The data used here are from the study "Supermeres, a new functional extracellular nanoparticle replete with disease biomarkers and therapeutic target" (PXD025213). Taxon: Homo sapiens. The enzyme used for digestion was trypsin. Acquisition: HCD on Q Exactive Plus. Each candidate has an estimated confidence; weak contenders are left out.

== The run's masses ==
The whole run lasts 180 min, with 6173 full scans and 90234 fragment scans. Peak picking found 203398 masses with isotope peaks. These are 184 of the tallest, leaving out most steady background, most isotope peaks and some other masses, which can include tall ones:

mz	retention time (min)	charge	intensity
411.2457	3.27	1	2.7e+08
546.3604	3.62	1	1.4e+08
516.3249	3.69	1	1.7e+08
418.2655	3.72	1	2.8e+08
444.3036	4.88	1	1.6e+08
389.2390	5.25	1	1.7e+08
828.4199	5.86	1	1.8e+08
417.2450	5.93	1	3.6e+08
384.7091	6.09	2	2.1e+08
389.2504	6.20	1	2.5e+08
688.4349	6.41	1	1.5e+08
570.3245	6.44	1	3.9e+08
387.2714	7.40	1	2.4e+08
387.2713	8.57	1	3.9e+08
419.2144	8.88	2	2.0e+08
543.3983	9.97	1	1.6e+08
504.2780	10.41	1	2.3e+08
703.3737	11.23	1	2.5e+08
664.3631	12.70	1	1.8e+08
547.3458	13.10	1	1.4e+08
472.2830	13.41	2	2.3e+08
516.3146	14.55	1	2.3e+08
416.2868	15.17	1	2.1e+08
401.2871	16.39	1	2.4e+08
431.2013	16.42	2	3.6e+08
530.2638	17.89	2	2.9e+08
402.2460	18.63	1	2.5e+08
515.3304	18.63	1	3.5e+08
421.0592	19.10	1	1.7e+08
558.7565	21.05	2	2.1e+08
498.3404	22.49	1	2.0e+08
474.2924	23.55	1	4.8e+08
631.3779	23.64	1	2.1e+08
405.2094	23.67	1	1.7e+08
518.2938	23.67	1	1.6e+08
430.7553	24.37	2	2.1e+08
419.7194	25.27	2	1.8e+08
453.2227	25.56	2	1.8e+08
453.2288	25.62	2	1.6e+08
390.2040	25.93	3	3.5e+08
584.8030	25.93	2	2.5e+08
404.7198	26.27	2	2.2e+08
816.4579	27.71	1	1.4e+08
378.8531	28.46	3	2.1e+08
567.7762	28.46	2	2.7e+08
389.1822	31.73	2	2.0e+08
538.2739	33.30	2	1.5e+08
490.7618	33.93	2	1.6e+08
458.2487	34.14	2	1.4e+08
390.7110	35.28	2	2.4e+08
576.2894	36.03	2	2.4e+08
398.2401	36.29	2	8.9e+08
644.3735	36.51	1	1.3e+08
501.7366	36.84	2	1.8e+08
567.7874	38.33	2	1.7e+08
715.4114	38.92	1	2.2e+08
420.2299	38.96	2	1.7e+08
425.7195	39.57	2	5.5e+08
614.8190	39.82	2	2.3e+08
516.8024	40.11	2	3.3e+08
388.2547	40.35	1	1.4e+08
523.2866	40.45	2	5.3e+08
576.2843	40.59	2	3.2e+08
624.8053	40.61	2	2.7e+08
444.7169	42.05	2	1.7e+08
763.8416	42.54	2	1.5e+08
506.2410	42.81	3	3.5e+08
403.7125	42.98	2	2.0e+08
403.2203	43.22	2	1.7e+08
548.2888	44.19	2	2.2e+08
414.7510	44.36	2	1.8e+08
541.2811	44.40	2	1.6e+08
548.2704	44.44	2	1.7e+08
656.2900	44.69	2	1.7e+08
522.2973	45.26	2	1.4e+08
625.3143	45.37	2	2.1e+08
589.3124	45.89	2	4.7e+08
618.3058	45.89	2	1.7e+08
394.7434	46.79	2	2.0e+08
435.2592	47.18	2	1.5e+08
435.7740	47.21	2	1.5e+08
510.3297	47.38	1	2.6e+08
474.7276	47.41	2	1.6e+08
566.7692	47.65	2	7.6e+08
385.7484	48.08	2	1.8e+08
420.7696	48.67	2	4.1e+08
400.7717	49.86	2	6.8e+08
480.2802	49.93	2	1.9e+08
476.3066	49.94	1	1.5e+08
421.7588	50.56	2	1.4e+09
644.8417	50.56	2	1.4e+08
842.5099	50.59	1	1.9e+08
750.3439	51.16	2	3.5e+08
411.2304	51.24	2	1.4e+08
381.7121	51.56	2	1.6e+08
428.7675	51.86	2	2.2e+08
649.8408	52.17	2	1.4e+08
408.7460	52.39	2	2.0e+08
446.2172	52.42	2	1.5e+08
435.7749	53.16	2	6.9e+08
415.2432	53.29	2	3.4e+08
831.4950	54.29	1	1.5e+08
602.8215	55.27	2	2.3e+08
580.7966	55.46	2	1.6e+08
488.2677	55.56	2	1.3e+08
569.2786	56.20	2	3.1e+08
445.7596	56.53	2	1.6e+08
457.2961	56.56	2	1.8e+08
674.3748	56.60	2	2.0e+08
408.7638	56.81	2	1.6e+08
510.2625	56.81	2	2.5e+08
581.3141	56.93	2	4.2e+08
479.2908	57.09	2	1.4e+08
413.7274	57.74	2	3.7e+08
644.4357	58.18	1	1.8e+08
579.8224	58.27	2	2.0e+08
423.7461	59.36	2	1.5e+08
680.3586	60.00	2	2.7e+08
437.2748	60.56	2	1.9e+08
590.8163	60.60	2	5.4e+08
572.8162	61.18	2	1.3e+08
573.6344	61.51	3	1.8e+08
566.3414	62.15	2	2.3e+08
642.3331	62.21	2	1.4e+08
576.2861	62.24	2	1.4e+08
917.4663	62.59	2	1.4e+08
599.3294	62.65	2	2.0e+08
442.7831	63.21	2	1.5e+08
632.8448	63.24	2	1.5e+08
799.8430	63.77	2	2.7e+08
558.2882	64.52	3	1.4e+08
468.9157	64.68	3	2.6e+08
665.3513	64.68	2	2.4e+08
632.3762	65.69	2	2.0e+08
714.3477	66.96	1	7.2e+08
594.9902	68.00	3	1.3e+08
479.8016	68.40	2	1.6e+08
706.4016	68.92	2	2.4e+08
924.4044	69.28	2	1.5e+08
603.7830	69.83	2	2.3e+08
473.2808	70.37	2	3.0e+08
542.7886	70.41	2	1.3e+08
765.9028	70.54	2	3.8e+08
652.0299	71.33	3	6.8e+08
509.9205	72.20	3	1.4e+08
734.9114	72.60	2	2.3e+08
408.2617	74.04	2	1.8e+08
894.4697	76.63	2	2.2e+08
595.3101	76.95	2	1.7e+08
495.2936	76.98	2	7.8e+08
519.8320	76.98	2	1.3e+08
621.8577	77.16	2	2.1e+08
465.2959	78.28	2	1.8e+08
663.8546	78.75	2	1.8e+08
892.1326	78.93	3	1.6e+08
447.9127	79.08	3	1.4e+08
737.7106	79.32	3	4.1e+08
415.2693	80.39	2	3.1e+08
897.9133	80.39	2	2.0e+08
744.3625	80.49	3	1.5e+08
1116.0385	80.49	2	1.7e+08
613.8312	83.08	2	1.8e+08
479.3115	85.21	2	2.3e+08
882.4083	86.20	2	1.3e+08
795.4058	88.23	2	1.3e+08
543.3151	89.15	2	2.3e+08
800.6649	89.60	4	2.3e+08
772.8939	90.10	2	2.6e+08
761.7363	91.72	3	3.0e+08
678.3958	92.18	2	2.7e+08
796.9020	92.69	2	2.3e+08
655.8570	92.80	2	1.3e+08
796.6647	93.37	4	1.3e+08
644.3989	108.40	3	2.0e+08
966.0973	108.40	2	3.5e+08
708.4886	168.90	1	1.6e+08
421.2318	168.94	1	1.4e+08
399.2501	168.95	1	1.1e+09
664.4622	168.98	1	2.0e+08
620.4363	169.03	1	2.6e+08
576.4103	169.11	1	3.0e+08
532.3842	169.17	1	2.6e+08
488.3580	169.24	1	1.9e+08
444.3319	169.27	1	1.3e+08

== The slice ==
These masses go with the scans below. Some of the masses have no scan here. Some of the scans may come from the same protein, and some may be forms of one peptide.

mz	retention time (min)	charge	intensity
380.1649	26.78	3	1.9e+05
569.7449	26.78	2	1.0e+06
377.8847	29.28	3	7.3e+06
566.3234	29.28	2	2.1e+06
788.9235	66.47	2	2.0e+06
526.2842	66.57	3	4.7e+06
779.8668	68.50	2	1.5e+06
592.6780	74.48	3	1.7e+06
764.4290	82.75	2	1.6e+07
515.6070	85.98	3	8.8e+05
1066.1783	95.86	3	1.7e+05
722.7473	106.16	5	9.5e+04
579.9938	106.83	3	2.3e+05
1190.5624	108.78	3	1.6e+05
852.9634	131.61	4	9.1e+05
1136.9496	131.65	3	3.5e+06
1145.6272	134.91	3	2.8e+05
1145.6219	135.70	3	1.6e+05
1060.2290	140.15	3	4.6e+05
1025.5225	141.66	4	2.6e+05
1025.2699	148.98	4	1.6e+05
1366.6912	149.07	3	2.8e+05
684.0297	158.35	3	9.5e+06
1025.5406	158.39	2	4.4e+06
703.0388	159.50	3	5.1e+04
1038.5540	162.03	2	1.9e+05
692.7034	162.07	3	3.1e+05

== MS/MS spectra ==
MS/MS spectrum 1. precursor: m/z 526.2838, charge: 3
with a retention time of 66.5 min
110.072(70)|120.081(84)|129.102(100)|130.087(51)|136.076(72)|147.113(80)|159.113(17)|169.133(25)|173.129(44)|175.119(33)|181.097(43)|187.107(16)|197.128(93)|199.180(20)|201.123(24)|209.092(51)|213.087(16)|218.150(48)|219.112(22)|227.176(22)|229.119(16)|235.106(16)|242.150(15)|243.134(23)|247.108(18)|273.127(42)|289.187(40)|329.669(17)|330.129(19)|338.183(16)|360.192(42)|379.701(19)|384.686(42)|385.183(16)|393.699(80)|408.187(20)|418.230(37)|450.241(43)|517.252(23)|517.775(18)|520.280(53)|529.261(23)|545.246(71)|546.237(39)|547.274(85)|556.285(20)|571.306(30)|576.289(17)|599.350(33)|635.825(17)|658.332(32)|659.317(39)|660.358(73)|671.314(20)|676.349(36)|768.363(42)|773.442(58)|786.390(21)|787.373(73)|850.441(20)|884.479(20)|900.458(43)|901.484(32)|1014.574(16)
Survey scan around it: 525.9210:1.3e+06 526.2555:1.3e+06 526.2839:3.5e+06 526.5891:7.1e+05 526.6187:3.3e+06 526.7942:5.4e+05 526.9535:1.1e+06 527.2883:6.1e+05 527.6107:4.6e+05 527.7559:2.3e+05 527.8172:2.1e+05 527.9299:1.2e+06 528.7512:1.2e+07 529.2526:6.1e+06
Matches:
* QPAEHLQLLEEAAK 99%
Interpreted peaks:
immonium H 110.072
y1-H2O 129.102
y1-NH3 130.087
y1 147.113
int. LL-CO 199.180
y2-NH3 201.123
b2-NH3 209.092
y2 218.150
int. LL 227.176
int. LQ 242.150
int. LE 243.134
b5-H2O²⁺ 273.127
y3 289.187
b6-H2O²⁺ 329.669
int. EEA 330.129
b7-H2O²⁺ 393.699
b4-H2O 408.187
y4 418.230
b8-H2O²⁺ 450.241
p-H2O³⁺ 520.280
y5-H2O 529.261
b5-H2O 545.246
b5-NH3 546.237
y5 547.274
b10-H2O²⁺ 571.306
b11-H2O²⁺ 635.825
b6-H2O 658.332
b6-NH3 659.317
y6 660.358
b6 676.349
y7 773.442
b7-H2O 786.390
b7-NH3 787.373
y8-NH3 884.479
b8-NH3 900.458
y9 1014.574

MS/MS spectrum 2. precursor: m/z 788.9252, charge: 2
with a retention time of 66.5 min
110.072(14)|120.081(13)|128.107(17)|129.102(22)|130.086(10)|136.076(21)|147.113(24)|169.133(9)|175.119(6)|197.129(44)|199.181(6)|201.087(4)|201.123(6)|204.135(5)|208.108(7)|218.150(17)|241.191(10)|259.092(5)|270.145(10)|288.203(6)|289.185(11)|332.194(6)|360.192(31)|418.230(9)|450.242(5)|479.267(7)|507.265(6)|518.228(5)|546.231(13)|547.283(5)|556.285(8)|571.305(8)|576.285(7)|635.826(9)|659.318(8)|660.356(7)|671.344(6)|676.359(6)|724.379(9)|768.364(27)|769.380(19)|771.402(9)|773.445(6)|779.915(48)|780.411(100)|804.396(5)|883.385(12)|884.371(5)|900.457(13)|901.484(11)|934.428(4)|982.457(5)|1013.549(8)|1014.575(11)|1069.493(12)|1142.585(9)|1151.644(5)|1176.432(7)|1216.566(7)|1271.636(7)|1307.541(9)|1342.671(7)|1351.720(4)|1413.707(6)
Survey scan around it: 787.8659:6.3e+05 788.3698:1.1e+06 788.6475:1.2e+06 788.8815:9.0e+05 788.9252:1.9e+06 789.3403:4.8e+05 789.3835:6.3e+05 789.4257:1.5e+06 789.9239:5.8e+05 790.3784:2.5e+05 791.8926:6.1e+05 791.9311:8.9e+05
The same neutral mass as scan 1, at another charge and at about the same time. Shared peaks include that scan's y1, y2, y3, y4, y5, y6, y7 and y9.
Matches:
* QPAEHLQLLEEAAK 99%
Interpreted peaks:
immonium H 110.072
y1-H2O 129.102
y1-NH3 130.086
y1 147.113
int. AE 201.087
y2-NH3 201.123
b2-H2O 208.108
y2 218.150
int. EE 259.092
y3 289.185
y4 418.230
b8-H2O²⁺ 450.242
b9-NH3²⁺ 507.265
b5-NH3 546.231
y5 547.283
b10-H2O²⁺ 571.305
b11-H2O²⁺ 635.826
b6-NH3 659.318
y6 660.356
b12-H2O²⁺ 671.344
y12²⁺ 676.359
y7 773.445
p-H2O²⁺ 779.915
p-NH3²⁺ 780.411
b7 804.396
b8-NH3 900.457
y8 901.484
b9-NH3 1013.549
y9 1014.575
b10-NH3 1142.585
y10 1151.644
b11-NH3 1271.636
b12-NH3 1342.671
y12 1351.720
b13-NH3 1413.707

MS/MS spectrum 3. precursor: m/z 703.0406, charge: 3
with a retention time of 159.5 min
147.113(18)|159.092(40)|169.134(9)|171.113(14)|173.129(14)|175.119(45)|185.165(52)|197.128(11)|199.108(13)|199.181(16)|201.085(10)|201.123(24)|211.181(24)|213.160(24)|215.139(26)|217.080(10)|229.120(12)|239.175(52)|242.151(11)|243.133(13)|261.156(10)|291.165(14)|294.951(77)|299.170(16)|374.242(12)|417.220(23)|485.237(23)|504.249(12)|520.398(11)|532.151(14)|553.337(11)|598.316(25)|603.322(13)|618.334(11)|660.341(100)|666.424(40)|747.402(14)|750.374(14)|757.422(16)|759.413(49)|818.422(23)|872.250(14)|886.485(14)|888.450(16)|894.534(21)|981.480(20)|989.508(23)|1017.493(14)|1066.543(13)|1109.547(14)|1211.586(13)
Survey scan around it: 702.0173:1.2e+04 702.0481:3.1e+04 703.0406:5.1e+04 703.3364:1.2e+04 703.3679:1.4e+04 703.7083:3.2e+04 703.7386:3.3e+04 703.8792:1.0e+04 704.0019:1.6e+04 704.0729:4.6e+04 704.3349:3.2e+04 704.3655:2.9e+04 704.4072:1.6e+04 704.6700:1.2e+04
Matches:
* [Carbamidomethyl]-IQDALSTVLQYAEDVLSGK 85%
Interpreted peaks:
y1 147.113
b1 171.113
y3 291.165
b2 299.170
b4 485.237
b5 598.316
y6 618.334
y8 818.422
y9 981.480
y10 1109.547

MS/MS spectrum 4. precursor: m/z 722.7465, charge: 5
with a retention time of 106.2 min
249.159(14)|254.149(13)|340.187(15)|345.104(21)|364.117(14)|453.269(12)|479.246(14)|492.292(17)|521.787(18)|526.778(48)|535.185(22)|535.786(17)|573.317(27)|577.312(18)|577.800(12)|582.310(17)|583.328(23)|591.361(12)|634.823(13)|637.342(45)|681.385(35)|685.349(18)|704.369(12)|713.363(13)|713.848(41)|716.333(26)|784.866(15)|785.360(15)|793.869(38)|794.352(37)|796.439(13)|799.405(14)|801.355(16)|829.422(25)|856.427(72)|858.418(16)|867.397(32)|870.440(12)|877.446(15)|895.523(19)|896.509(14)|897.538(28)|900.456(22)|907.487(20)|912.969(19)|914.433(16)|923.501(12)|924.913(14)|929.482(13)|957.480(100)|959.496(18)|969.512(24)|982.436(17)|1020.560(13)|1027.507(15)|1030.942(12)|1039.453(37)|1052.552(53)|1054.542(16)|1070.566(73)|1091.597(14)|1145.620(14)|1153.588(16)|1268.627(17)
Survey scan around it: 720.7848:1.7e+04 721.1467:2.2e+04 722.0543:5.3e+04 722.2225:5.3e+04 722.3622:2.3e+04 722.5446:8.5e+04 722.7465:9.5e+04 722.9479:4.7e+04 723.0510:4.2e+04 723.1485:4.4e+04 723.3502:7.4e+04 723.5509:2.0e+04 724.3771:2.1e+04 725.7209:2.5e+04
Matches: no reliable match

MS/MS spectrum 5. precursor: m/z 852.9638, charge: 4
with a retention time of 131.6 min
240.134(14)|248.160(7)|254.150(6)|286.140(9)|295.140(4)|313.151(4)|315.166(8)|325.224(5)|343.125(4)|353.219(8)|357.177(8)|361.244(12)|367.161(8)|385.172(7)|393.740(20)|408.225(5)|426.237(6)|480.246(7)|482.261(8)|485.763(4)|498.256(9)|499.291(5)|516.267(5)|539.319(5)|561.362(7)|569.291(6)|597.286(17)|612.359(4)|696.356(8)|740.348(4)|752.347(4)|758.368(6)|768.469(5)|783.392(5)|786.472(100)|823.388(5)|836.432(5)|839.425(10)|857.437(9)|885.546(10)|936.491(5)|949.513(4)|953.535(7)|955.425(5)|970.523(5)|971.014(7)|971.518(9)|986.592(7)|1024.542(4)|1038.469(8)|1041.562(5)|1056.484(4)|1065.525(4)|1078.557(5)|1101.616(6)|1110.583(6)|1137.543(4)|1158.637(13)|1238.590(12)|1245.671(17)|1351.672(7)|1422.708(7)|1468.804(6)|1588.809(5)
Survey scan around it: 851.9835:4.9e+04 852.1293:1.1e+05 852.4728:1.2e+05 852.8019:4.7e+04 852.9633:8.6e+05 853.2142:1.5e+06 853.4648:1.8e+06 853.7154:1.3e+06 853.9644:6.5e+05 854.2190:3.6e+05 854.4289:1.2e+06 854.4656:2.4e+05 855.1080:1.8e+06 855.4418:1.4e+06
Matches:
* EATTLANGVLASLNLPAAIEDVSGDTVPQSILTK 90%
Interpreted peaks:
int. PAA 240.134
y2 248.160
int. PQS-H2O 295.140
int. PQS 313.151
int. SLN 315.166
int. LPAA 353.219
y3 361.244
b4-H2O 385.172
y7²⁺ 393.740
int. TVPQ 426.237
int. PAAIE 482.261
b5-H2O 498.256
b5 516.267
int. PQSIL 539.319
y5 561.362
b6-H2O 569.291
int. PAAIED 597.286
b8 758.368
y7-H2O 768.469
y7 786.472
b9-H2O 839.425
b9 857.437
y8 885.546
b10 970.523
y19²⁺ 971.014
y19²⁺+i 971.518
y9 986.592
b11-NH3 1024.542
b11 1041.562
y10 1101.616
b12-H2O 1110.583
y11 1158.637
y12 1245.671
b15 1468.804
y15 1588.809

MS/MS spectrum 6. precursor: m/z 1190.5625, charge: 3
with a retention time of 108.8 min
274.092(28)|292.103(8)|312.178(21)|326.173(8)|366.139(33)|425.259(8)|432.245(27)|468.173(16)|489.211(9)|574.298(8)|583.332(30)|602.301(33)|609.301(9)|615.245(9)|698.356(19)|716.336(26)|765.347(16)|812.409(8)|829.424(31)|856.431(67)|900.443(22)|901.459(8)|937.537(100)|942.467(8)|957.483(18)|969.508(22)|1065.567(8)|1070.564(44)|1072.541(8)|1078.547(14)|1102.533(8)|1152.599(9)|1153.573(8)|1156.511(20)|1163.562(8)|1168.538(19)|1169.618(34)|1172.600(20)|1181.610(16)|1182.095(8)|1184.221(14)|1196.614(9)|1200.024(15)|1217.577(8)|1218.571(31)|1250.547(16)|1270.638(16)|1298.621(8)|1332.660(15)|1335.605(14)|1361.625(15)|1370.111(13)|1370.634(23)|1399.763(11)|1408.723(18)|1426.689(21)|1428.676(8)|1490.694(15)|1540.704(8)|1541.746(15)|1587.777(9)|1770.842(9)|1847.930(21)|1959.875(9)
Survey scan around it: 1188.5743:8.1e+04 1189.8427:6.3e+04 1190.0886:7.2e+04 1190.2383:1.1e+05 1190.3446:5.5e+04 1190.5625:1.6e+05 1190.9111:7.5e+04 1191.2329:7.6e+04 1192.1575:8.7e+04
Matches:
* TYSHLNIAGLVGSIDNDFC[Carbamidomethyl]GTDM[Oxidation]TIGTDSALHR picked at isotope +2 95%
Interpreted peaks:
y2 312.178
y3 425.259
b4 489.211
a5 574.298
y5 583.332
b5 602.301
y11²⁺ 609.301
y6 698.356
b6 716.336
b7-NH3 812.409
b7 829.424
y8 856.431
b8 900.443
b9 957.483
y9 969.508
b10 1070.564
b11-NH3 1152.599
b11 1169.618
p-NH3³⁺ 1184.221
y22²⁺ 1200.024
y11 1217.577
y11+i 1218.571
y26-NH3²⁺ 1361.625
y26²⁺ 1370.111
y27²⁺ 1426.689
y14 1490.694
b17 1770.842

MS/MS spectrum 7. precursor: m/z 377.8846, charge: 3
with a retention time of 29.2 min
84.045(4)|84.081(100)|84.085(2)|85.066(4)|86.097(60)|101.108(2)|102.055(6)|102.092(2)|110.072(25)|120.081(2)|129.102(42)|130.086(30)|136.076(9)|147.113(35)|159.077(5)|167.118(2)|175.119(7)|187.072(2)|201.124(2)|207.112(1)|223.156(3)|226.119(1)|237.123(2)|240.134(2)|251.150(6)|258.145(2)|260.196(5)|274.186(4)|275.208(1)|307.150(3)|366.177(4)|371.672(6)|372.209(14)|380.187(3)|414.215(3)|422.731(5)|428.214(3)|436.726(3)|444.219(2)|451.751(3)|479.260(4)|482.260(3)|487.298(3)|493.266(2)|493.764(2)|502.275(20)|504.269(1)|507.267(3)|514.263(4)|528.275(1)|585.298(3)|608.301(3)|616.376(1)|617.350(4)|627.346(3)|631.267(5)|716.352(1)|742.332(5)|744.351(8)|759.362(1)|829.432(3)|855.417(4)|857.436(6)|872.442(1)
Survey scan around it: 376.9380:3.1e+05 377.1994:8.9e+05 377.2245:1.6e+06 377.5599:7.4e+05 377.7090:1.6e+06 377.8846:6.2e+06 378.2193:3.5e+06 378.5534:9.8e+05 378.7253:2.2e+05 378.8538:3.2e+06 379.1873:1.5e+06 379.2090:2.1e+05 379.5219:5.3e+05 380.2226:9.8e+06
Matches:
* KTERDELLK 99%
Interpreted peaks:
immonium E-H2O 84.045
immonium K-NH3 84.081
immonium L/I 86.097
a1 101.108
immonium E 102.055
y1-H2O 129.102
y1-NH3 130.086
y1 147.113
y2 260.196
b5-NH3²⁺ 307.150
b6-NH3²⁺ 371.672
p-NH3³⁺ 372.209
b6²⁺ 380.187
b7-NH3²⁺ 428.214
b7²⁺ 436.726
y7²⁺ 451.751
b8²⁺ 493.266
y8-NH3²⁺ 493.764
y8²⁺ 502.275
int. RDEL 514.263
y5 617.350
b6-NH3 742.332
b6 759.362
b7-NH3 855.417
b7 872.442

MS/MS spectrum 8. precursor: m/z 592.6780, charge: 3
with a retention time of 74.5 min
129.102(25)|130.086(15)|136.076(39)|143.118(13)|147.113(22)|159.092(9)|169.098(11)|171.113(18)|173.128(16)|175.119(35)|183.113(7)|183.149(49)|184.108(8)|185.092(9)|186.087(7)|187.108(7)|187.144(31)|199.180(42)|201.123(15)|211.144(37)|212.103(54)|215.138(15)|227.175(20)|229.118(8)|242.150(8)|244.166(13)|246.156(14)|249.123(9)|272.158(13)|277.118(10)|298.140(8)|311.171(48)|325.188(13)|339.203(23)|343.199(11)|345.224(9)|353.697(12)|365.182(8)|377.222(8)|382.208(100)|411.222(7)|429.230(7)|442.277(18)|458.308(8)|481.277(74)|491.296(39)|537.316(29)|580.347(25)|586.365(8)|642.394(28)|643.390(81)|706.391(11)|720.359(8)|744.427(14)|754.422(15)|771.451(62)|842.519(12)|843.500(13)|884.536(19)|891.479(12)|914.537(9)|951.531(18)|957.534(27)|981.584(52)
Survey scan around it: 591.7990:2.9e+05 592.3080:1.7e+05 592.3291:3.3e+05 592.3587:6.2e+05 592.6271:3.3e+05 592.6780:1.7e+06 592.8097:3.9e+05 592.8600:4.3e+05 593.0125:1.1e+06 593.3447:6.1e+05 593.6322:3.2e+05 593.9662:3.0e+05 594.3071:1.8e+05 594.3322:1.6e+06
Matches:
* ALGGDLAPVPSSPQPKLK picked at isotope +1 40%
Interpreted peaks:
y1-H2O 129.102
y1-NH3 130.086
y1 147.113
b3 242.150
y9²⁺ 491.296
y11-H2O²⁺ 580.347
y17-H2O²⁺ 843.500
y8 884.536
b10 891.479
y9 981.584

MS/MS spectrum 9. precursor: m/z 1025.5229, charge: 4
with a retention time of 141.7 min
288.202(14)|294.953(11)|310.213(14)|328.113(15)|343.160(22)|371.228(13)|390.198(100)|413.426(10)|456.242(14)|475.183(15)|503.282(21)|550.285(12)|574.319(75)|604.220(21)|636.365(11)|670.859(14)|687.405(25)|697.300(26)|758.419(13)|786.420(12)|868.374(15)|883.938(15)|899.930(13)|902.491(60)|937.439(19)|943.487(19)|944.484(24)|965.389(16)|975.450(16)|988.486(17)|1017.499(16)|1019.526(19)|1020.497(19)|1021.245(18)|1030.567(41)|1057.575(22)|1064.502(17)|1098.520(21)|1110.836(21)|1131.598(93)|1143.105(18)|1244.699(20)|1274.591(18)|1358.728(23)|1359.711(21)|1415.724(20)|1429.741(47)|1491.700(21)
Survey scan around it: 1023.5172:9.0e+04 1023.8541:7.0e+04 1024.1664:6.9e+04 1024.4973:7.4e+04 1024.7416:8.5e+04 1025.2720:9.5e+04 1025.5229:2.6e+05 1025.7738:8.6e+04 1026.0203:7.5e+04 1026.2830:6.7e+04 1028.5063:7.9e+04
Matches:
* IVPDDFETM[Oxidation]LNSNINDLLMVTYLANLTQSQIALNEK picked at isotope +2 25%
* IVPDDFETM[Oxidation]LNSNINDLLMVTYLAN[Deamidated]LTQSQIALNEK picked at isotope +1 25%
* IVPDDFETMLNSNINDLLM[Oxidation]VTYLANLTQSQIALNEK picked at isotope +2 20%
* IVPDDFETM[Oxidation]LN[Deamidated]SNINDLLMVTYLANLTQSQIALNEK picked at isotope +1 5%
Interpreted peaks (top candidate):
b3 310.213
int. PDD 328.113
int. IND 343.160
y3 390.198
int. INDL 456.242
int. PDDF 475.183
y4 503.282
y5 574.319
y12-H2O²⁺ 670.859
y6 687.405
y8 902.491
y9 1030.567
y10 1131.598
y11 1244.699
y12 1358.728

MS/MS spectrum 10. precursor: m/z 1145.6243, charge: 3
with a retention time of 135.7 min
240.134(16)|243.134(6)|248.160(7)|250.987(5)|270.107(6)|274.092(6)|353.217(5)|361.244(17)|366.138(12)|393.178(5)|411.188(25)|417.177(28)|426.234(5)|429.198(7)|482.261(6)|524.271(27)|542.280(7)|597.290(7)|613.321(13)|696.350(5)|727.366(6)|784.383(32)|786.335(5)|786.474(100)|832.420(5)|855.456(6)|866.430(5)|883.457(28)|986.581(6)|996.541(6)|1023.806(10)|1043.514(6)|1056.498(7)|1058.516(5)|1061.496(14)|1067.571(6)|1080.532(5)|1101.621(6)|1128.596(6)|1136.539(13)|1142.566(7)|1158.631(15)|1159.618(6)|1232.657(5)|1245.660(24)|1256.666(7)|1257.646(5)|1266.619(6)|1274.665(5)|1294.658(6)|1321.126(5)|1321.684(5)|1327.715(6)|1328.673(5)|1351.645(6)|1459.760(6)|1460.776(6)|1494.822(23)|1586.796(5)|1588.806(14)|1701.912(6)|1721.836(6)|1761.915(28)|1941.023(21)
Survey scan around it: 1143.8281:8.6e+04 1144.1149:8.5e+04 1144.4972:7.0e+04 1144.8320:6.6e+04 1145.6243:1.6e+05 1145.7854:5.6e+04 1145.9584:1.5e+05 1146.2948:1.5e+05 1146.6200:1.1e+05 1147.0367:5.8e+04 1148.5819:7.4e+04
Compared with scan 5, the neutral mass is about 26.02 Da heavier. Shared peaks include scan 5's y2, y3, y7, y9, y10, y11, y12 and y15. Moved by the same mass: scan 5's b5 to 542.280, b8 to 784.383, b9 to 883.457, b10 to 996.541, b11 to 1067.571.
Matches:
* [Delta:H(2)C(2)]-EATTLANGVLASLNLPAAIEDVSGDTVPQSILTK 85%
Interpreted peaks:
int. PAA 240.134
int. IE 243.134
y2 248.160
int. LPAA 353.217
y3 361.244
b4-H2O 411.188
int. TVPQ 426.234
b4 429.198
int. PAAIE 482.261
b5-H2O 524.271
b5 542.280
int. PAAIED 597.290
b6 613.321
b7 727.366
b8 784.383
y7 786.474
a9 855.456
b9-NH3 866.430
b9 883.457
y9 986.581
b10 996.541
b11 1067.571
y10 1101.621
y11 1158.631
y12 1245.660
y13-NH3 1327.715
y14 1459.760
y14+i 1460.776
b15 1494.822
y15 1588.806
y16 1701.912
y19 1941.023

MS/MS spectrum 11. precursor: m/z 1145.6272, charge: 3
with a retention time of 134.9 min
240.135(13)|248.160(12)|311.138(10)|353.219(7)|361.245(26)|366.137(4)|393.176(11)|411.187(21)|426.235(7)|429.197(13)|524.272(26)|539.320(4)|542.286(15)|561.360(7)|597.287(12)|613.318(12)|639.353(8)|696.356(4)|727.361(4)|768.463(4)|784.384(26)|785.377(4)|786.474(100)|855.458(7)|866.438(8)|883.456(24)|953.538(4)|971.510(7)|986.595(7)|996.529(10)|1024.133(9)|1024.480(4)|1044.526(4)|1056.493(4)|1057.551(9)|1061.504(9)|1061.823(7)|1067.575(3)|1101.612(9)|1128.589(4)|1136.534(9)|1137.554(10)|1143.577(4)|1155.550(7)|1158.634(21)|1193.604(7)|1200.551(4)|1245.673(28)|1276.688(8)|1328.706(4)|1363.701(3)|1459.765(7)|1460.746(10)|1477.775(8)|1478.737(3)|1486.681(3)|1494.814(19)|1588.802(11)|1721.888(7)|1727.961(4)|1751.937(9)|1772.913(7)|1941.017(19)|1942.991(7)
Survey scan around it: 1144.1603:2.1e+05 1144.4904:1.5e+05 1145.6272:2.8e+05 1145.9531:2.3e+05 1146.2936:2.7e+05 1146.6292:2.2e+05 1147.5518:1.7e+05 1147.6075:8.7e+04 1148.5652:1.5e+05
The same precursor as scan 10. Recurring here: scan 10's y7, y9, y10, y11, y12, y14, y15 and y19.
Matches:
* [Delta:H(2)C(2)]-EATTLANGVLASLNLPAAIEDVSGDTVPQSILTK 85%
Interpreted peaks:
int. PAA 240.135
y2 248.160
int. LPAA 353.219
y3 361.245
b4-H2O 411.187
int. TVPQ 426.235
b4 429.197
b5-H2O 524.272
int. PQSIL 539.320
b5 542.286
y5 561.360
int. PAAIED 597.287
b6 613.318
b7 727.361
y7-H2O 768.463
b8 784.384
y7 786.474
a9 855.458
b9 883.456
y9 986.595
b10 996.529
b11 1067.575
y10 1101.612
y11 1158.634
y12 1245.673
y25²⁺ 1276.688
y14 1459.765
b15-NH3 1477.775
b15 1494.814
y15 1588.802
y17 1772.913
y19 1941.017

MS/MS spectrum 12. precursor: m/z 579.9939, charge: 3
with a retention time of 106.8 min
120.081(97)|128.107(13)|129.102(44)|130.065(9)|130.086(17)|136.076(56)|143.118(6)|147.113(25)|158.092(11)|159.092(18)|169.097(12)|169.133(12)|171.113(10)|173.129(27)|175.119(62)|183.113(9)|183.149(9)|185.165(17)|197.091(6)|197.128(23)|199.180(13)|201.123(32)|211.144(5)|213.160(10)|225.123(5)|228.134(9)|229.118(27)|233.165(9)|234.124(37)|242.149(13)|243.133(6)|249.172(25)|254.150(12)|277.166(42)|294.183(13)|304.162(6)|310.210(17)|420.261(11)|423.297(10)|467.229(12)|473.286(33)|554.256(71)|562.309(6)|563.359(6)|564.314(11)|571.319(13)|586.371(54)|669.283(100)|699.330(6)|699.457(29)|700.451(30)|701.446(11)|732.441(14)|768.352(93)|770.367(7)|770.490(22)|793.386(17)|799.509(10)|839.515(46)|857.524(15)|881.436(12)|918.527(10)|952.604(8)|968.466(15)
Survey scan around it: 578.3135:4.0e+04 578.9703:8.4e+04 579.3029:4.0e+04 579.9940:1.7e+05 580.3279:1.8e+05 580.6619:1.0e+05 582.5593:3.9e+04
Matches:
* [Delta:H(2)C(2)]-LHPVILASIVDSYER 85%
Interpreted peaks:
immonium Y 136.076
y1-NH3 158.092
int. PV-CO 169.133
int. SI-CO 173.129
y1 175.119
int. SI-H2O 183.113
int. VI-CO 185.165
int. PV 197.128
int. SI 201.123
int. VI 213.160
a2 249.172
b2 277.166
y2 304.162
int. PVI 310.210
b8-H2O²⁺ 420.261
int. PVIL 423.297
y3 467.229
b4 473.286
y4 554.256
b5 586.371
y5 669.283
b6 699.457
y6 768.352
b7 770.490
b8-H2O 839.515
b8 857.524
y7 881.436
b9-H2O 952.604
y8 968.466

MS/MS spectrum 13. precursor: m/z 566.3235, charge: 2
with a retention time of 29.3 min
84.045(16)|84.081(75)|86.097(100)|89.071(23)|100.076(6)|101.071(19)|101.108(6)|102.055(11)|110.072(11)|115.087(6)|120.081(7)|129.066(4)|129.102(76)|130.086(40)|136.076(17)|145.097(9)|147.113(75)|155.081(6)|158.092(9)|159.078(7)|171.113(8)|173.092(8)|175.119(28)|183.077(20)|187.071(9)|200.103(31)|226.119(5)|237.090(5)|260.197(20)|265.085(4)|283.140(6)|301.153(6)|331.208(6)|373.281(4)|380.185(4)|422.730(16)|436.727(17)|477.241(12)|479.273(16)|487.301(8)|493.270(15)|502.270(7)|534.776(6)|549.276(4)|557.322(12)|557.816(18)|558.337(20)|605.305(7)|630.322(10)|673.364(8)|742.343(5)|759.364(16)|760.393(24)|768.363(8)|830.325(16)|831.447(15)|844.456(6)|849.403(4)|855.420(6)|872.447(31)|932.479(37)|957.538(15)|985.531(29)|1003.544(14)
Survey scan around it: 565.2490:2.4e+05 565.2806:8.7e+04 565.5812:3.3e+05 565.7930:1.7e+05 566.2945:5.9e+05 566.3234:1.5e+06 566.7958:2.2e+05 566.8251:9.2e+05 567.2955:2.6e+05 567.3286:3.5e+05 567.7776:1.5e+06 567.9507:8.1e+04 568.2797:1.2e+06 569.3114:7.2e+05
The same neutral mass as scan 7, at another charge and at about the same time. Shared peaks include that scan's b6, b6²⁺, b7, b7²⁺, b8²⁺, y1, y2 and y8²⁺.
Matches:
* KTERDELLK 99%
Interpreted peaks:
immonium E-H2O 84.045
immonium K-NH3 84.081
immonium L/I 86.097
a1 101.108
immonium E 102.055
y1-H2O 129.102
y1-NH3 130.086
y1 147.113
y2 260.197
y3 373.281
b6²⁺ 380.185
b7²⁺ 436.727
b8²⁺ 493.270
y8²⁺ 502.270
p-H2O²⁺ 557.322
b5 630.322
b6-NH3 742.343
b6 759.364
a7 844.456
b7-NH3 855.420
b7 872.447
a8 957.538
b8 985.531
y8 1003.544

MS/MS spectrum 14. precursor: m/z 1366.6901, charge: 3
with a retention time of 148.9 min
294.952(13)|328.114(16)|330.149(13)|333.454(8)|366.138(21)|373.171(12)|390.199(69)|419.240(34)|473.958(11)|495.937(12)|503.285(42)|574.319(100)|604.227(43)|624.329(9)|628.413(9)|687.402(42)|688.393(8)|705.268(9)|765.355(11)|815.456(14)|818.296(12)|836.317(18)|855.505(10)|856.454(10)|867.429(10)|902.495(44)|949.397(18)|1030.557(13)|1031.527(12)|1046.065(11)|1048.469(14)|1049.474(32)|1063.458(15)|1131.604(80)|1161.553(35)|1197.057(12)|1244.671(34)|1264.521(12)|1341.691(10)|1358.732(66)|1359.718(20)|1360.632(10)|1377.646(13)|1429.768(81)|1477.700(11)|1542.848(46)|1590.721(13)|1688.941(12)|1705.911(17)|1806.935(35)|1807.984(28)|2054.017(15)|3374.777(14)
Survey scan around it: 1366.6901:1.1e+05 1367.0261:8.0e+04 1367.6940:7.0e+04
Matches:
* IVPDDFETMLNSN[Deamidated]INDLLM[Oxidation]VTYLANLTQSQIALNEK 25%
* IVPDDFETMLN[Deamidated]SNINDLLM[Oxidation]VTYLANLTQSQIALNEK 25%
* IVPDDFETMLNSNINDLLM[Oxidation]VTYLANLTQSQIALNEK picked at isotope +1 20%
* IVPDDFETMLNSNIN[Deamidated]DLLM[Oxidation]VTYLANLTQSQIALNEK 15%
Interpreted peaks (top candidate):
int. PDD 328.114
y3-NH3 373.171
y3 390.199
y4 503.285
y5 574.319
int. PDDFE 604.227
y6 687.402
y7 815.456
y8 902.495
y9 1030.557
b9 1048.469
y10 1131.604
b10 1161.553
y11 1244.671
y12-NH3 1341.691
y12 1358.732
y24-H2O²⁺ 1359.718
y13 1429.768
y14 1542.848
b14 1590.721
y15 1705.911

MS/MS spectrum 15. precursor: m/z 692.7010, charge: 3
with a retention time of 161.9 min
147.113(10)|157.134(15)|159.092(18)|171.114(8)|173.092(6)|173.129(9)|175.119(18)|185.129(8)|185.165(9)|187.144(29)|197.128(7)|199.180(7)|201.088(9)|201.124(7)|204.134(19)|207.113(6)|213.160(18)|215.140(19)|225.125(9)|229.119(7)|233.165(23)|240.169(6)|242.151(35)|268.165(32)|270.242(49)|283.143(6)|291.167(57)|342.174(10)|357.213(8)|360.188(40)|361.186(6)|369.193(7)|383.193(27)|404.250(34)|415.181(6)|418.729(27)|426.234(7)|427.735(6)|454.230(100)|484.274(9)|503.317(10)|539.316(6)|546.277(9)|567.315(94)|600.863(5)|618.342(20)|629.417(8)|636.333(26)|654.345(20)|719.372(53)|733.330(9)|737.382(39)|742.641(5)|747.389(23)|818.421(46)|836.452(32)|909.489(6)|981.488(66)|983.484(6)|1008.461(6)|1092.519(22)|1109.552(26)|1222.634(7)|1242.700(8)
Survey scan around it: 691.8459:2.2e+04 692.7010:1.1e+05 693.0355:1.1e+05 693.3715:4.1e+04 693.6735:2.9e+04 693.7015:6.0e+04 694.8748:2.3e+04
Relative to scan 3, this peptide measures about 31.02 Da lighter. Recurring here: that scan's y1, y3, y6, y8, y9 and y10. Moved by the same mass: scan 3's b4 to 454.230.
Matches:
* [Delta:H(2)C(2)]-IQDALSTVLQYAEDVLSGK 85%
Interpreted peaks:
y1 147.113
int. AL-CO 157.134
int. AE-CO 173.092
int. LS-CO 173.129
int. AL 185.129
int. VL-CO 185.165
int. AE 201.088
int. LS 201.124
y2 204.134
int. VL 213.160
a2 240.169
int. LQ 242.151
b2 268.165
y3 291.167
int. VLSG 357.213
b3 383.193
y4 404.250
int. AEDV 415.181
a4 426.234
b4 454.230
y5 503.317
a5 539.316
y10-H2O²⁺ 546.277
b5 567.315
y6 618.342
b6-H2O 636.333
b6 654.345
b7-H2O 737.382
y7 747.389
y8 818.421
b8-H2O 836.452
y9 981.488
y10-NH3 1092.519
y10 1109.552
y11 1222.634

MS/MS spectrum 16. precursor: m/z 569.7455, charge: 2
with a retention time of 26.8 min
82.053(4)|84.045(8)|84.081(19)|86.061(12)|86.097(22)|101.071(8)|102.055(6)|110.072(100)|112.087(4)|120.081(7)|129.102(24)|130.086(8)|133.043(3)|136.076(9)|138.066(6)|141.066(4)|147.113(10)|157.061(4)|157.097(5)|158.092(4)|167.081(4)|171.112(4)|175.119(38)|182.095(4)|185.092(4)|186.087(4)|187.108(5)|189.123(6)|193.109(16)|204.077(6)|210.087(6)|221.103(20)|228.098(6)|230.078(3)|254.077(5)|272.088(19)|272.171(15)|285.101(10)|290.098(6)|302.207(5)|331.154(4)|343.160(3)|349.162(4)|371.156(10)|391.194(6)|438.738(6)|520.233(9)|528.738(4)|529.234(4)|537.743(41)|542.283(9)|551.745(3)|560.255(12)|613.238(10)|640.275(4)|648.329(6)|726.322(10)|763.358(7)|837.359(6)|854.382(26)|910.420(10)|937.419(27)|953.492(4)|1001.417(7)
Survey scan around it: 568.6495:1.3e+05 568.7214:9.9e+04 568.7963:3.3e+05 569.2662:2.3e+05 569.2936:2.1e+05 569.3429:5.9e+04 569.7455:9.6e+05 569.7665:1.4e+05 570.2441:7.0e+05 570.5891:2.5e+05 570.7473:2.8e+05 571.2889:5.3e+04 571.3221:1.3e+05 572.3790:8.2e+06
Matches:
* HM[Oxidation]QLYC[Carbamidomethyl]DR 99%
Interpreted peaks:
immonium Q-NH3 84.045
immonium L/I 86.097
immonium Q 101.071
immonium H 110.072
immonium R-NH3 112.087
immonium C(cam) 133.043
immonium Y 136.076
y1-NH3 158.092
y1 175.119
b2-CH4SO 221.103
b2 285.101
b3-CH4SO 349.162
p-CH4SO²⁺ 537.743
y4 613.238
y5 726.322
y6-NH3 837.359
y6 854.382
y7-CH4SO 937.419
y7 1001.417

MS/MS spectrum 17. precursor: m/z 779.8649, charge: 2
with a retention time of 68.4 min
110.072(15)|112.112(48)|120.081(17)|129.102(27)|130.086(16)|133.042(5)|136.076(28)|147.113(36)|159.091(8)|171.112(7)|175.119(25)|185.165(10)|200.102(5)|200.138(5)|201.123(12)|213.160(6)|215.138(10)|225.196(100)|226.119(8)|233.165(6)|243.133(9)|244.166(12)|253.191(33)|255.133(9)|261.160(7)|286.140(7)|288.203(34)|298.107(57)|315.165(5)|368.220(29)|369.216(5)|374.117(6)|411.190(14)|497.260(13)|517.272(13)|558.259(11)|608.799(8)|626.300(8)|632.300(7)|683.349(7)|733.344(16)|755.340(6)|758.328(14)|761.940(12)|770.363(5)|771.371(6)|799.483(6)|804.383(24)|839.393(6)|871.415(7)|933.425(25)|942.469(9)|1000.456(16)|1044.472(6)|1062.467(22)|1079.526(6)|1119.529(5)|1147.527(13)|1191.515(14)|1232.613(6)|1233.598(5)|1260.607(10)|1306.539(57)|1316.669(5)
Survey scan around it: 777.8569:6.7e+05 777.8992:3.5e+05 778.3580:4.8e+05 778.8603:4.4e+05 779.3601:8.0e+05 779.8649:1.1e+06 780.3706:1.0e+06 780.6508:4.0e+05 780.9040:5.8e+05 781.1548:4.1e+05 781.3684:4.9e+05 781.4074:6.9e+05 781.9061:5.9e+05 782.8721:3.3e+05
Matches:
* [Delta:H(2)C(2)]-LLDEEEATDNDLR 85%
Interpreted peaks:
a1 112.112
y1 175.119
a2 225.196
b2 253.191
y2 288.203
b3 368.220
int. DEE 374.117
b4 497.260
y4 517.272
b5 626.300
y5 632.300
y6 733.344
b6 755.340
y7 804.383
y8 933.425
y9 1062.467
y10 1191.515
y11 1306.539

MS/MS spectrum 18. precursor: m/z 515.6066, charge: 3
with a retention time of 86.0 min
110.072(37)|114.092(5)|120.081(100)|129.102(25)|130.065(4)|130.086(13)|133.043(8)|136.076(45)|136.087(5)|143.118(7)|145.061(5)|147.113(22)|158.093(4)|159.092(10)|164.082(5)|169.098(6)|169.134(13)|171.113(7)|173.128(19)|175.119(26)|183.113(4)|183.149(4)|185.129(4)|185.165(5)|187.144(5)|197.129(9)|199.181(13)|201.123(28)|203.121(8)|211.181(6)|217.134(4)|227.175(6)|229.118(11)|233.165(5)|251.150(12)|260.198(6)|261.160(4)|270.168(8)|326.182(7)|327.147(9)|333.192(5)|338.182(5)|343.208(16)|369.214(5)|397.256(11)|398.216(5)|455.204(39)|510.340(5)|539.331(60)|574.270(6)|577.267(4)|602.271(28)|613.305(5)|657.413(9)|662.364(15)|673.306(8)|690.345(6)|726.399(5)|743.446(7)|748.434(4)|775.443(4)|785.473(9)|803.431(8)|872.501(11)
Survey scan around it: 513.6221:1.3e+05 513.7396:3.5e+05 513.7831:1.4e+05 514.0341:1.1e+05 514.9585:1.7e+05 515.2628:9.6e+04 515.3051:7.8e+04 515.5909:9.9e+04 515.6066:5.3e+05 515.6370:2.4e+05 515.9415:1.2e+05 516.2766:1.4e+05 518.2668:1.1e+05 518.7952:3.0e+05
Matches:
* [Delta:H(2)C(2)]-HYQFASGAFLHIK 90%
Interpreted peaks:
immonium H 110.072
immonium F 120.081
y1-H2O 129.102
y1-NH3 130.086
immonium Y 136.076
a1 136.087
int. SG 145.061
y1 147.113
b1 164.082
int. FL-CO 233.165
int. LH 251.150
y2 260.198
int. FL 261.160
b2 327.147
y3 397.256
int. FLH 398.216
b3 455.204
y4 510.340
b4 602.271
y5 657.413
b5 673.306
y7 785.473
y8 872.501

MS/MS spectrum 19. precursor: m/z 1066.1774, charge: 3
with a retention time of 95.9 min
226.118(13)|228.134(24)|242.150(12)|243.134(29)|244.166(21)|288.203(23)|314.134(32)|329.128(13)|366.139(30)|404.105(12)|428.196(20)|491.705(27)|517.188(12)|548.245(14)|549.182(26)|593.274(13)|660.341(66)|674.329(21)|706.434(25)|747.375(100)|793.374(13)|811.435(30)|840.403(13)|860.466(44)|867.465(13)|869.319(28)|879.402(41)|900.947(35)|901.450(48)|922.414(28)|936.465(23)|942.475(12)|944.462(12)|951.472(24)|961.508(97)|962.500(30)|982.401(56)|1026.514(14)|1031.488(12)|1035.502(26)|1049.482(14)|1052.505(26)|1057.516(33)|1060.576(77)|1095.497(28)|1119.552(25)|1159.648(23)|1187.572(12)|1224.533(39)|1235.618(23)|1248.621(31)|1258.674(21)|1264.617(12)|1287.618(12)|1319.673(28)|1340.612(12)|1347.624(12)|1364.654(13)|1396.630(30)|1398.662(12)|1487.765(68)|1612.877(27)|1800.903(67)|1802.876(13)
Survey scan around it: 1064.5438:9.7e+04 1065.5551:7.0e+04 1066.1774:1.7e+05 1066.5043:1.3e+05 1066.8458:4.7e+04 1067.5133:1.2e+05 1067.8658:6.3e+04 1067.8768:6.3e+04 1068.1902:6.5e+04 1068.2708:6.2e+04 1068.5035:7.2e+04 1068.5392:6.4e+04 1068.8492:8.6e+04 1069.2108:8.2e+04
Matches:
* MGM[Dioxidation]EAVM[Oxidation]ALLEATPDTPAC[Carbamidomethyl]VVTLSGNQSVR 25%
* M[Dioxidation]GMEAVM[Oxidation]ALLEATPDTPAC[Carbamidomethyl]VVTLSGNQSVR 10%
Interpreted peaks (top candidate):
int. LE 243.134
int. TPD 314.134
int. PAC[Carbamidomethyl] 329.128
int. PAC[Carbamidomethyl]V 428.196
y6 660.341
y7 747.375
y8 860.466
b8 869.319
y17²⁺ 900.947
y17²⁺+i 901.450
y18-H2O²⁺ 942.475
y18²⁺ 951.472
y9 961.508
b9 982.401
b10-CH4SO 1031.488
y10 1060.576
b10 1095.497
y11 1159.648
b11 1224.533
y24-H2O²⁺ 1264.617
y12 1319.673
b13 1396.630
y14 1487.765
y17 1800.903

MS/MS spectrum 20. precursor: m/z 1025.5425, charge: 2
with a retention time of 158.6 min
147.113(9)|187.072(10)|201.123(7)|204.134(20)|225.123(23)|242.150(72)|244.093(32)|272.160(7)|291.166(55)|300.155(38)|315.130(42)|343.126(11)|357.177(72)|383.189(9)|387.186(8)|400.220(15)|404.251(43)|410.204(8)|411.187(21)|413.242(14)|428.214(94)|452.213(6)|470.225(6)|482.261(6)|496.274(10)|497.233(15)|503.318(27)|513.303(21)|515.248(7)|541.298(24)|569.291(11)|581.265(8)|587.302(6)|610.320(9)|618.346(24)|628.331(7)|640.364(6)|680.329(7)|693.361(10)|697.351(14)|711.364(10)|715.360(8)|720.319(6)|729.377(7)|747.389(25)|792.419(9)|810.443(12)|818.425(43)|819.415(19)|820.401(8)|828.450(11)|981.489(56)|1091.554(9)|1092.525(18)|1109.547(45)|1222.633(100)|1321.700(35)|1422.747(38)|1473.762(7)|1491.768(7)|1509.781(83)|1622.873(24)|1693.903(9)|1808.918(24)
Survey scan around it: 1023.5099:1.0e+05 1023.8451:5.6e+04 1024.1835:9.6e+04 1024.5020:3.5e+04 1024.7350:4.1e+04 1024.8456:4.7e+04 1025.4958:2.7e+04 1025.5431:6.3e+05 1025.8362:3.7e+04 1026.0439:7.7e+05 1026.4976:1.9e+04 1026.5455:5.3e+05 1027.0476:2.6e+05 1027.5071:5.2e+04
Compared with scan 3, the neutral mass is about 57.03 Da lighter. Shared peaks include scan 3's y1, y3, y6, y8, y9 and y10. Shifted by that mass: scan 3's b4 to 428.214, b5 to 541.298.
Matches:
* IQDALSTVLQYAEDVLSGK 99%
Interpreted peaks:
y1 147.113
int. DA 187.072
int. LS 201.123
y2 204.134
b2-NH3 225.123
b2 242.150
int. QD 244.093
int. ALS 272.160
y3 291.166
int. DAL 300.155
int. QDA 315.130
b3 357.177
int. DALS 387.186
a4 400.220
y4 404.251
b4-H2O 410.204
b4-NH3 411.187
b4 428.214
y5 503.318
a5 513.303
b5 541.298
b6-H2O 610.320
y6 618.346
b6 628.331
b7-H2O 711.364
b7 729.377
y7 747.389
b8-H2O 810.443
y8 818.425
b8 828.450
y9 981.489
y10-NH3 1092.525
y10 1109.547
y11 1222.633
y12 1321.700
y13 1422.747
y14-H2O 1491.768
y14 1509.781
y15 1622.873
y16 1693.903
y17 1808.918

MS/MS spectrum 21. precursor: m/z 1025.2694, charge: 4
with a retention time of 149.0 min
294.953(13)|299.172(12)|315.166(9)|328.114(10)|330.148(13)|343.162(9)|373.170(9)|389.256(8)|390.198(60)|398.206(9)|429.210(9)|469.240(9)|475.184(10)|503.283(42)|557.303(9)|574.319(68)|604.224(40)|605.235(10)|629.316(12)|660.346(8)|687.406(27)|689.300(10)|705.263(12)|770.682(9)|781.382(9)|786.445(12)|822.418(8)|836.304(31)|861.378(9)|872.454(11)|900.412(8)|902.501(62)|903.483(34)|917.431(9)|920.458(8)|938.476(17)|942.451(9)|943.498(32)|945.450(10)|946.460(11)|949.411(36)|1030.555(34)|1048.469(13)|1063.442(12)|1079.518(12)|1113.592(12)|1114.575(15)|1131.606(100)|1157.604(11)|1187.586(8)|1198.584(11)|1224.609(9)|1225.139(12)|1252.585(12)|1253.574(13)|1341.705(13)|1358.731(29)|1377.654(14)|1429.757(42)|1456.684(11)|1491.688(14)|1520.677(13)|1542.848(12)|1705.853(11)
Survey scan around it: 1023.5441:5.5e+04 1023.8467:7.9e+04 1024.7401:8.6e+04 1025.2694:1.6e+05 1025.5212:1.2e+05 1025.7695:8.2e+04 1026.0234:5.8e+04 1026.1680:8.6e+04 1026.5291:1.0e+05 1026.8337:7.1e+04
Matches:
* IVPDDFETMLNSNINDLLM[Oxidation]VTYLANLTQSQIALNEK picked at isotope +1 35%
* IVPDDFETMLN[Deamidated]SNINDLLM[Oxidation]VTYLANLTQSQIALNEK 20%
* IVPDDFETMLNSN[Deamidated]INDLLM[Oxidation]VTYLANLTQSQIALNEK 15%
* IVPDDFETMLNSNIN[Deamidated]DLLM[Oxidation]VTYLANLTQSQIALNEK 15%
Interpreted peaks (top candidate):
int. LAN 299.172
int. LNS 315.166
int. PDD 328.114
int. IND 343.162
y3-NH3 373.170
y3 390.198
int. LNSN 429.210
int. PDDF 475.184
y4 503.283
y5-NH3 557.303
y5 574.319
int. PDDFE 604.224
y6 687.406
y8 902.501
b8 917.431
y9 1030.555
b9 1048.469
y10-H2O 1113.592
y10-NH3 1114.575
y10 1131.606
y12-NH3 1341.705
y12 1358.731
y13 1429.757
y14 1542.848
y30²⁺ 1705.853

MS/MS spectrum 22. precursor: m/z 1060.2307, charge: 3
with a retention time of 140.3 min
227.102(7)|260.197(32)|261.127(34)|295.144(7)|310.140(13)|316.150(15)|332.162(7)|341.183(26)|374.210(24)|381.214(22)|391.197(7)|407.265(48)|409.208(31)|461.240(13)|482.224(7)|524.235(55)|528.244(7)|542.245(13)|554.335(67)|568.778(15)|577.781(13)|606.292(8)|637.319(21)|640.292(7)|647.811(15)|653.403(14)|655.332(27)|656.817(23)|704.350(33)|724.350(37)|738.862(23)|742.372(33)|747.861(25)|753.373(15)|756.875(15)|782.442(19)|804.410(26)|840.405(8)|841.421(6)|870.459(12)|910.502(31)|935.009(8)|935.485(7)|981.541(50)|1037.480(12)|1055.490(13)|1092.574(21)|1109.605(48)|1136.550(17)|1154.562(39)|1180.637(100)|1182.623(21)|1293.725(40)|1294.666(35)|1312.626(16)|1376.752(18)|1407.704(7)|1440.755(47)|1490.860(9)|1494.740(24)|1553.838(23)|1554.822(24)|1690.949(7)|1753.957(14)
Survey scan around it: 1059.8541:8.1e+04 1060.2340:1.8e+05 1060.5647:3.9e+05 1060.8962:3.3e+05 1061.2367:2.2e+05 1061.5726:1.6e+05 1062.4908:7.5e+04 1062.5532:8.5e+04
Matches:
* EPTVDISPDTVGTLSLIM[Oxidation]LAQAQEVFFLK 99%
Interpreted peaks:
b2 227.102
y2 260.197
int. IM[Oxidation] 261.127
int. FF 295.144
b3-H2O 310.140
int. TVD 316.150
int. M[Oxidation]LA 332.162
int. LIM[Oxidation] 374.210
y3 407.265
b4-H2O 409.208
int. SLIM[Oxidation] 461.240
b5-H2O 524.235
b5 542.245
y4 554.335
b6-H2O 637.319
y5 653.403
b6 655.332
b7-H2O 724.350
b7 742.372
y6 782.442
y7 910.502
y8 981.541
b10-H2O 1037.480
b10 1055.490
y9-NH3 1092.574
y9 1109.605
b11-H2O 1136.550
b11 1154.562
y10 1180.637
y11 1293.725
b13 1312.626
y12-CH4SO 1376.752
b14-H2O 1407.704
y12 1440.755
b15-H2O 1494.740
y13 1553.838
y15 1753.957

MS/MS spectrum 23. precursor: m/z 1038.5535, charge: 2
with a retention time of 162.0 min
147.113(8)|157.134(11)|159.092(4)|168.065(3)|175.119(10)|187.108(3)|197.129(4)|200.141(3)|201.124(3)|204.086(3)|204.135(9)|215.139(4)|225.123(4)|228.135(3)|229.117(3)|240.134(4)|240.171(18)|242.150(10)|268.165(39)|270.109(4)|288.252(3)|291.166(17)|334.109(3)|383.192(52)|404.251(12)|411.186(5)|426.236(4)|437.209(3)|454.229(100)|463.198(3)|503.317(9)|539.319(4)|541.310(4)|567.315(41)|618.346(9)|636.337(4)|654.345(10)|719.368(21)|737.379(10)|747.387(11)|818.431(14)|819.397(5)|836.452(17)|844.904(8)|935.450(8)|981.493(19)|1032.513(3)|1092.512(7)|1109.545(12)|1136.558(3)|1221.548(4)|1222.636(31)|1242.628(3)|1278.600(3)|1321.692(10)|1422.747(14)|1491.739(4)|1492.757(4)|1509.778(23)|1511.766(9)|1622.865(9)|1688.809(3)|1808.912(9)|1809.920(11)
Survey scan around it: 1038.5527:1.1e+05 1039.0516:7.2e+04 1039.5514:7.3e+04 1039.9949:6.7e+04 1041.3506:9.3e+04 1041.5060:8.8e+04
The same neutral mass as scan 15, in a different charge state and at about the same time. Shared peaks include scan 15's y4, y5, y6, y7, y8, y9, y10 and y11.
Matches:
* [Delta:H(2)C(2)]-IQDALSTVLQYAEDVLSGK 90%
Interpreted peaks:
y1 147.113
y2-NH3 187.108
int. LS 201.124
y2 204.135
a2 240.171
int. LQ 242.150
b2 268.165
y3 291.166
b3 383.192
y4 404.251
a4 426.236
b4 454.229
y5 503.317
a5 539.319
b5 567.315
y6 618.346
b6-H2O 636.337
b6 654.345
b7-H2O 737.379
y7 747.387
y8 818.431
b8-H2O 836.452
y9 981.493
y10-NH3 1092.512
y10 1109.545
y11 1222.636
y12 1321.692
y13 1422.747
y14-NH3 1492.757
y14 1509.778
y15 1622.865
y17 1808.912
y17+i 1809.920

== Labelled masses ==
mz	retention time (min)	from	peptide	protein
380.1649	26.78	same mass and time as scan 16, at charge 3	HM[Oxidation]QLYC[Carbamidomethyl]DR	MCM5
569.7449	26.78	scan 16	HM[Oxidation]QLYC[Carbamidomethyl]DR	MCM5
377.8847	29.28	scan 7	KTERDELLK	PDCD6IP
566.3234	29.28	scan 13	KTERDELLK	PDCD6IP
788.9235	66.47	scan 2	QPAEHLQLLEEAAK	MCM5
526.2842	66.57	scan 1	QPAEHLQLLEEAAK	MCM5
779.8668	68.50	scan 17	[Delta:H(2)C(2)]-LLDEEEATDNDLR	PDCD6IP
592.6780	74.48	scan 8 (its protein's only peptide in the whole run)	ALGGDLAPVPSSPQPKLK picked at isotope +1 (only a guess)	PCLO, if the peptide is right (rests on one peptide)
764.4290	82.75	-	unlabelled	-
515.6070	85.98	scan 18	[Delta:H(2)C(2)]-HYQFASGAFLHIK	PDCD6IP
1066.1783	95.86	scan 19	MGM[Dioxidation]EAVM[Oxidation]ALLEATPDTPAC[Carbamidomethyl]VVTLSGNQSVR (only a guess)	PFKL, if the peptide is right
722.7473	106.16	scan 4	unlabelled	-
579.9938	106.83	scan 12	[Delta:H(2)C(2)]-LHPVILASIVDSYER	EIF3F
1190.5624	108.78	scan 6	TYSHLNIAGLVGSIDNDFC[Carbamidomethyl]GTDM[Oxidation]TIGTDSALHR picked at isotope +2	PFKL
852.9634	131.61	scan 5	EATTLANGVLASLNLPAAIEDVSGDTVPQSILTK	PDCD6IP
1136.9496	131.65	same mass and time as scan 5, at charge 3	EATTLANGVLASLNLPAAIEDVSGDTVPQSILTK	PDCD6IP
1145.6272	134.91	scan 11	[Delta:H(2)C(2)]-EATTLANGVLASLNLPAAIEDVSGDTVPQSILTK	PDCD6IP
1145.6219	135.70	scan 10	[Delta:H(2)C(2)]-EATTLANGVLASLNLPAAIEDVSGDTVPQSILTK	PDCD6IP
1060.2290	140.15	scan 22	EPTVDISPDTVGTLSLIM[Oxidation]LAQAQEVFFLK	PDCD6IP
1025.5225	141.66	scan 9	IVPDDFETM[Oxidation]LNSNINDLLMVTYLANLTQSQIALNEK picked at isotope +2 (only a guess)	EIF3F, if the peptide is right
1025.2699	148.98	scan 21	IVPDDFETMLNSNINDLLM[Oxidation]VTYLANLTQSQIALNEK picked at isotope +1 (uncertain)	EIF3F
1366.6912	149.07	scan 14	IVPDDFETMLNSN[Deamidated]INDLLM[Oxidation]VTYLANLTQSQIALNEK (uncertain)	EIF3F
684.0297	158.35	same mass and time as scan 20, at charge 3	IQDALSTVLQYAEDVLSGK	EIF3F
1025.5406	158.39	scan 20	IQDALSTVLQYAEDVLSGK	EIF3F
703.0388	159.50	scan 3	[Carbamidomethyl]-IQDALSTVLQYAEDVLSGK	EIF3F
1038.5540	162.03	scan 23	[Delta:H(2)C(2)]-IQDALSTVLQYAEDVLSGK	EIF3F
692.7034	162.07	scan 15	[Delta:H(2)C(2)]-IQDALSTVLQYAEDVLSGK	EIF3F

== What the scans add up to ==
- Scans 1, 2 and 16: 2 peptides of DNA replication licensing factor MCM5 (MCM5, P33992). These scans cover residues 91-104 and 244-251 of its 734 residues.
- Scans 3, 12, 14, 15, 20, 21 and 23: 3 peptides of Eukaryotic translation initiation factor 3 subunit F (EIF3F, O00303). These scans cover residues 94-108, 279-297 and 318-353 of its 357 residues. Scan 9 may belong here too.
- Scans 5, 7, 10, 11, 13, 17, 18 and 22: 5 peptides of Programmed cell death 6-interacting protein (PDCD6IP, Q8WUM4). These scans cover residues 152-164, 174-202, 387-420, 457-469 and 699-707 of its 868 residues.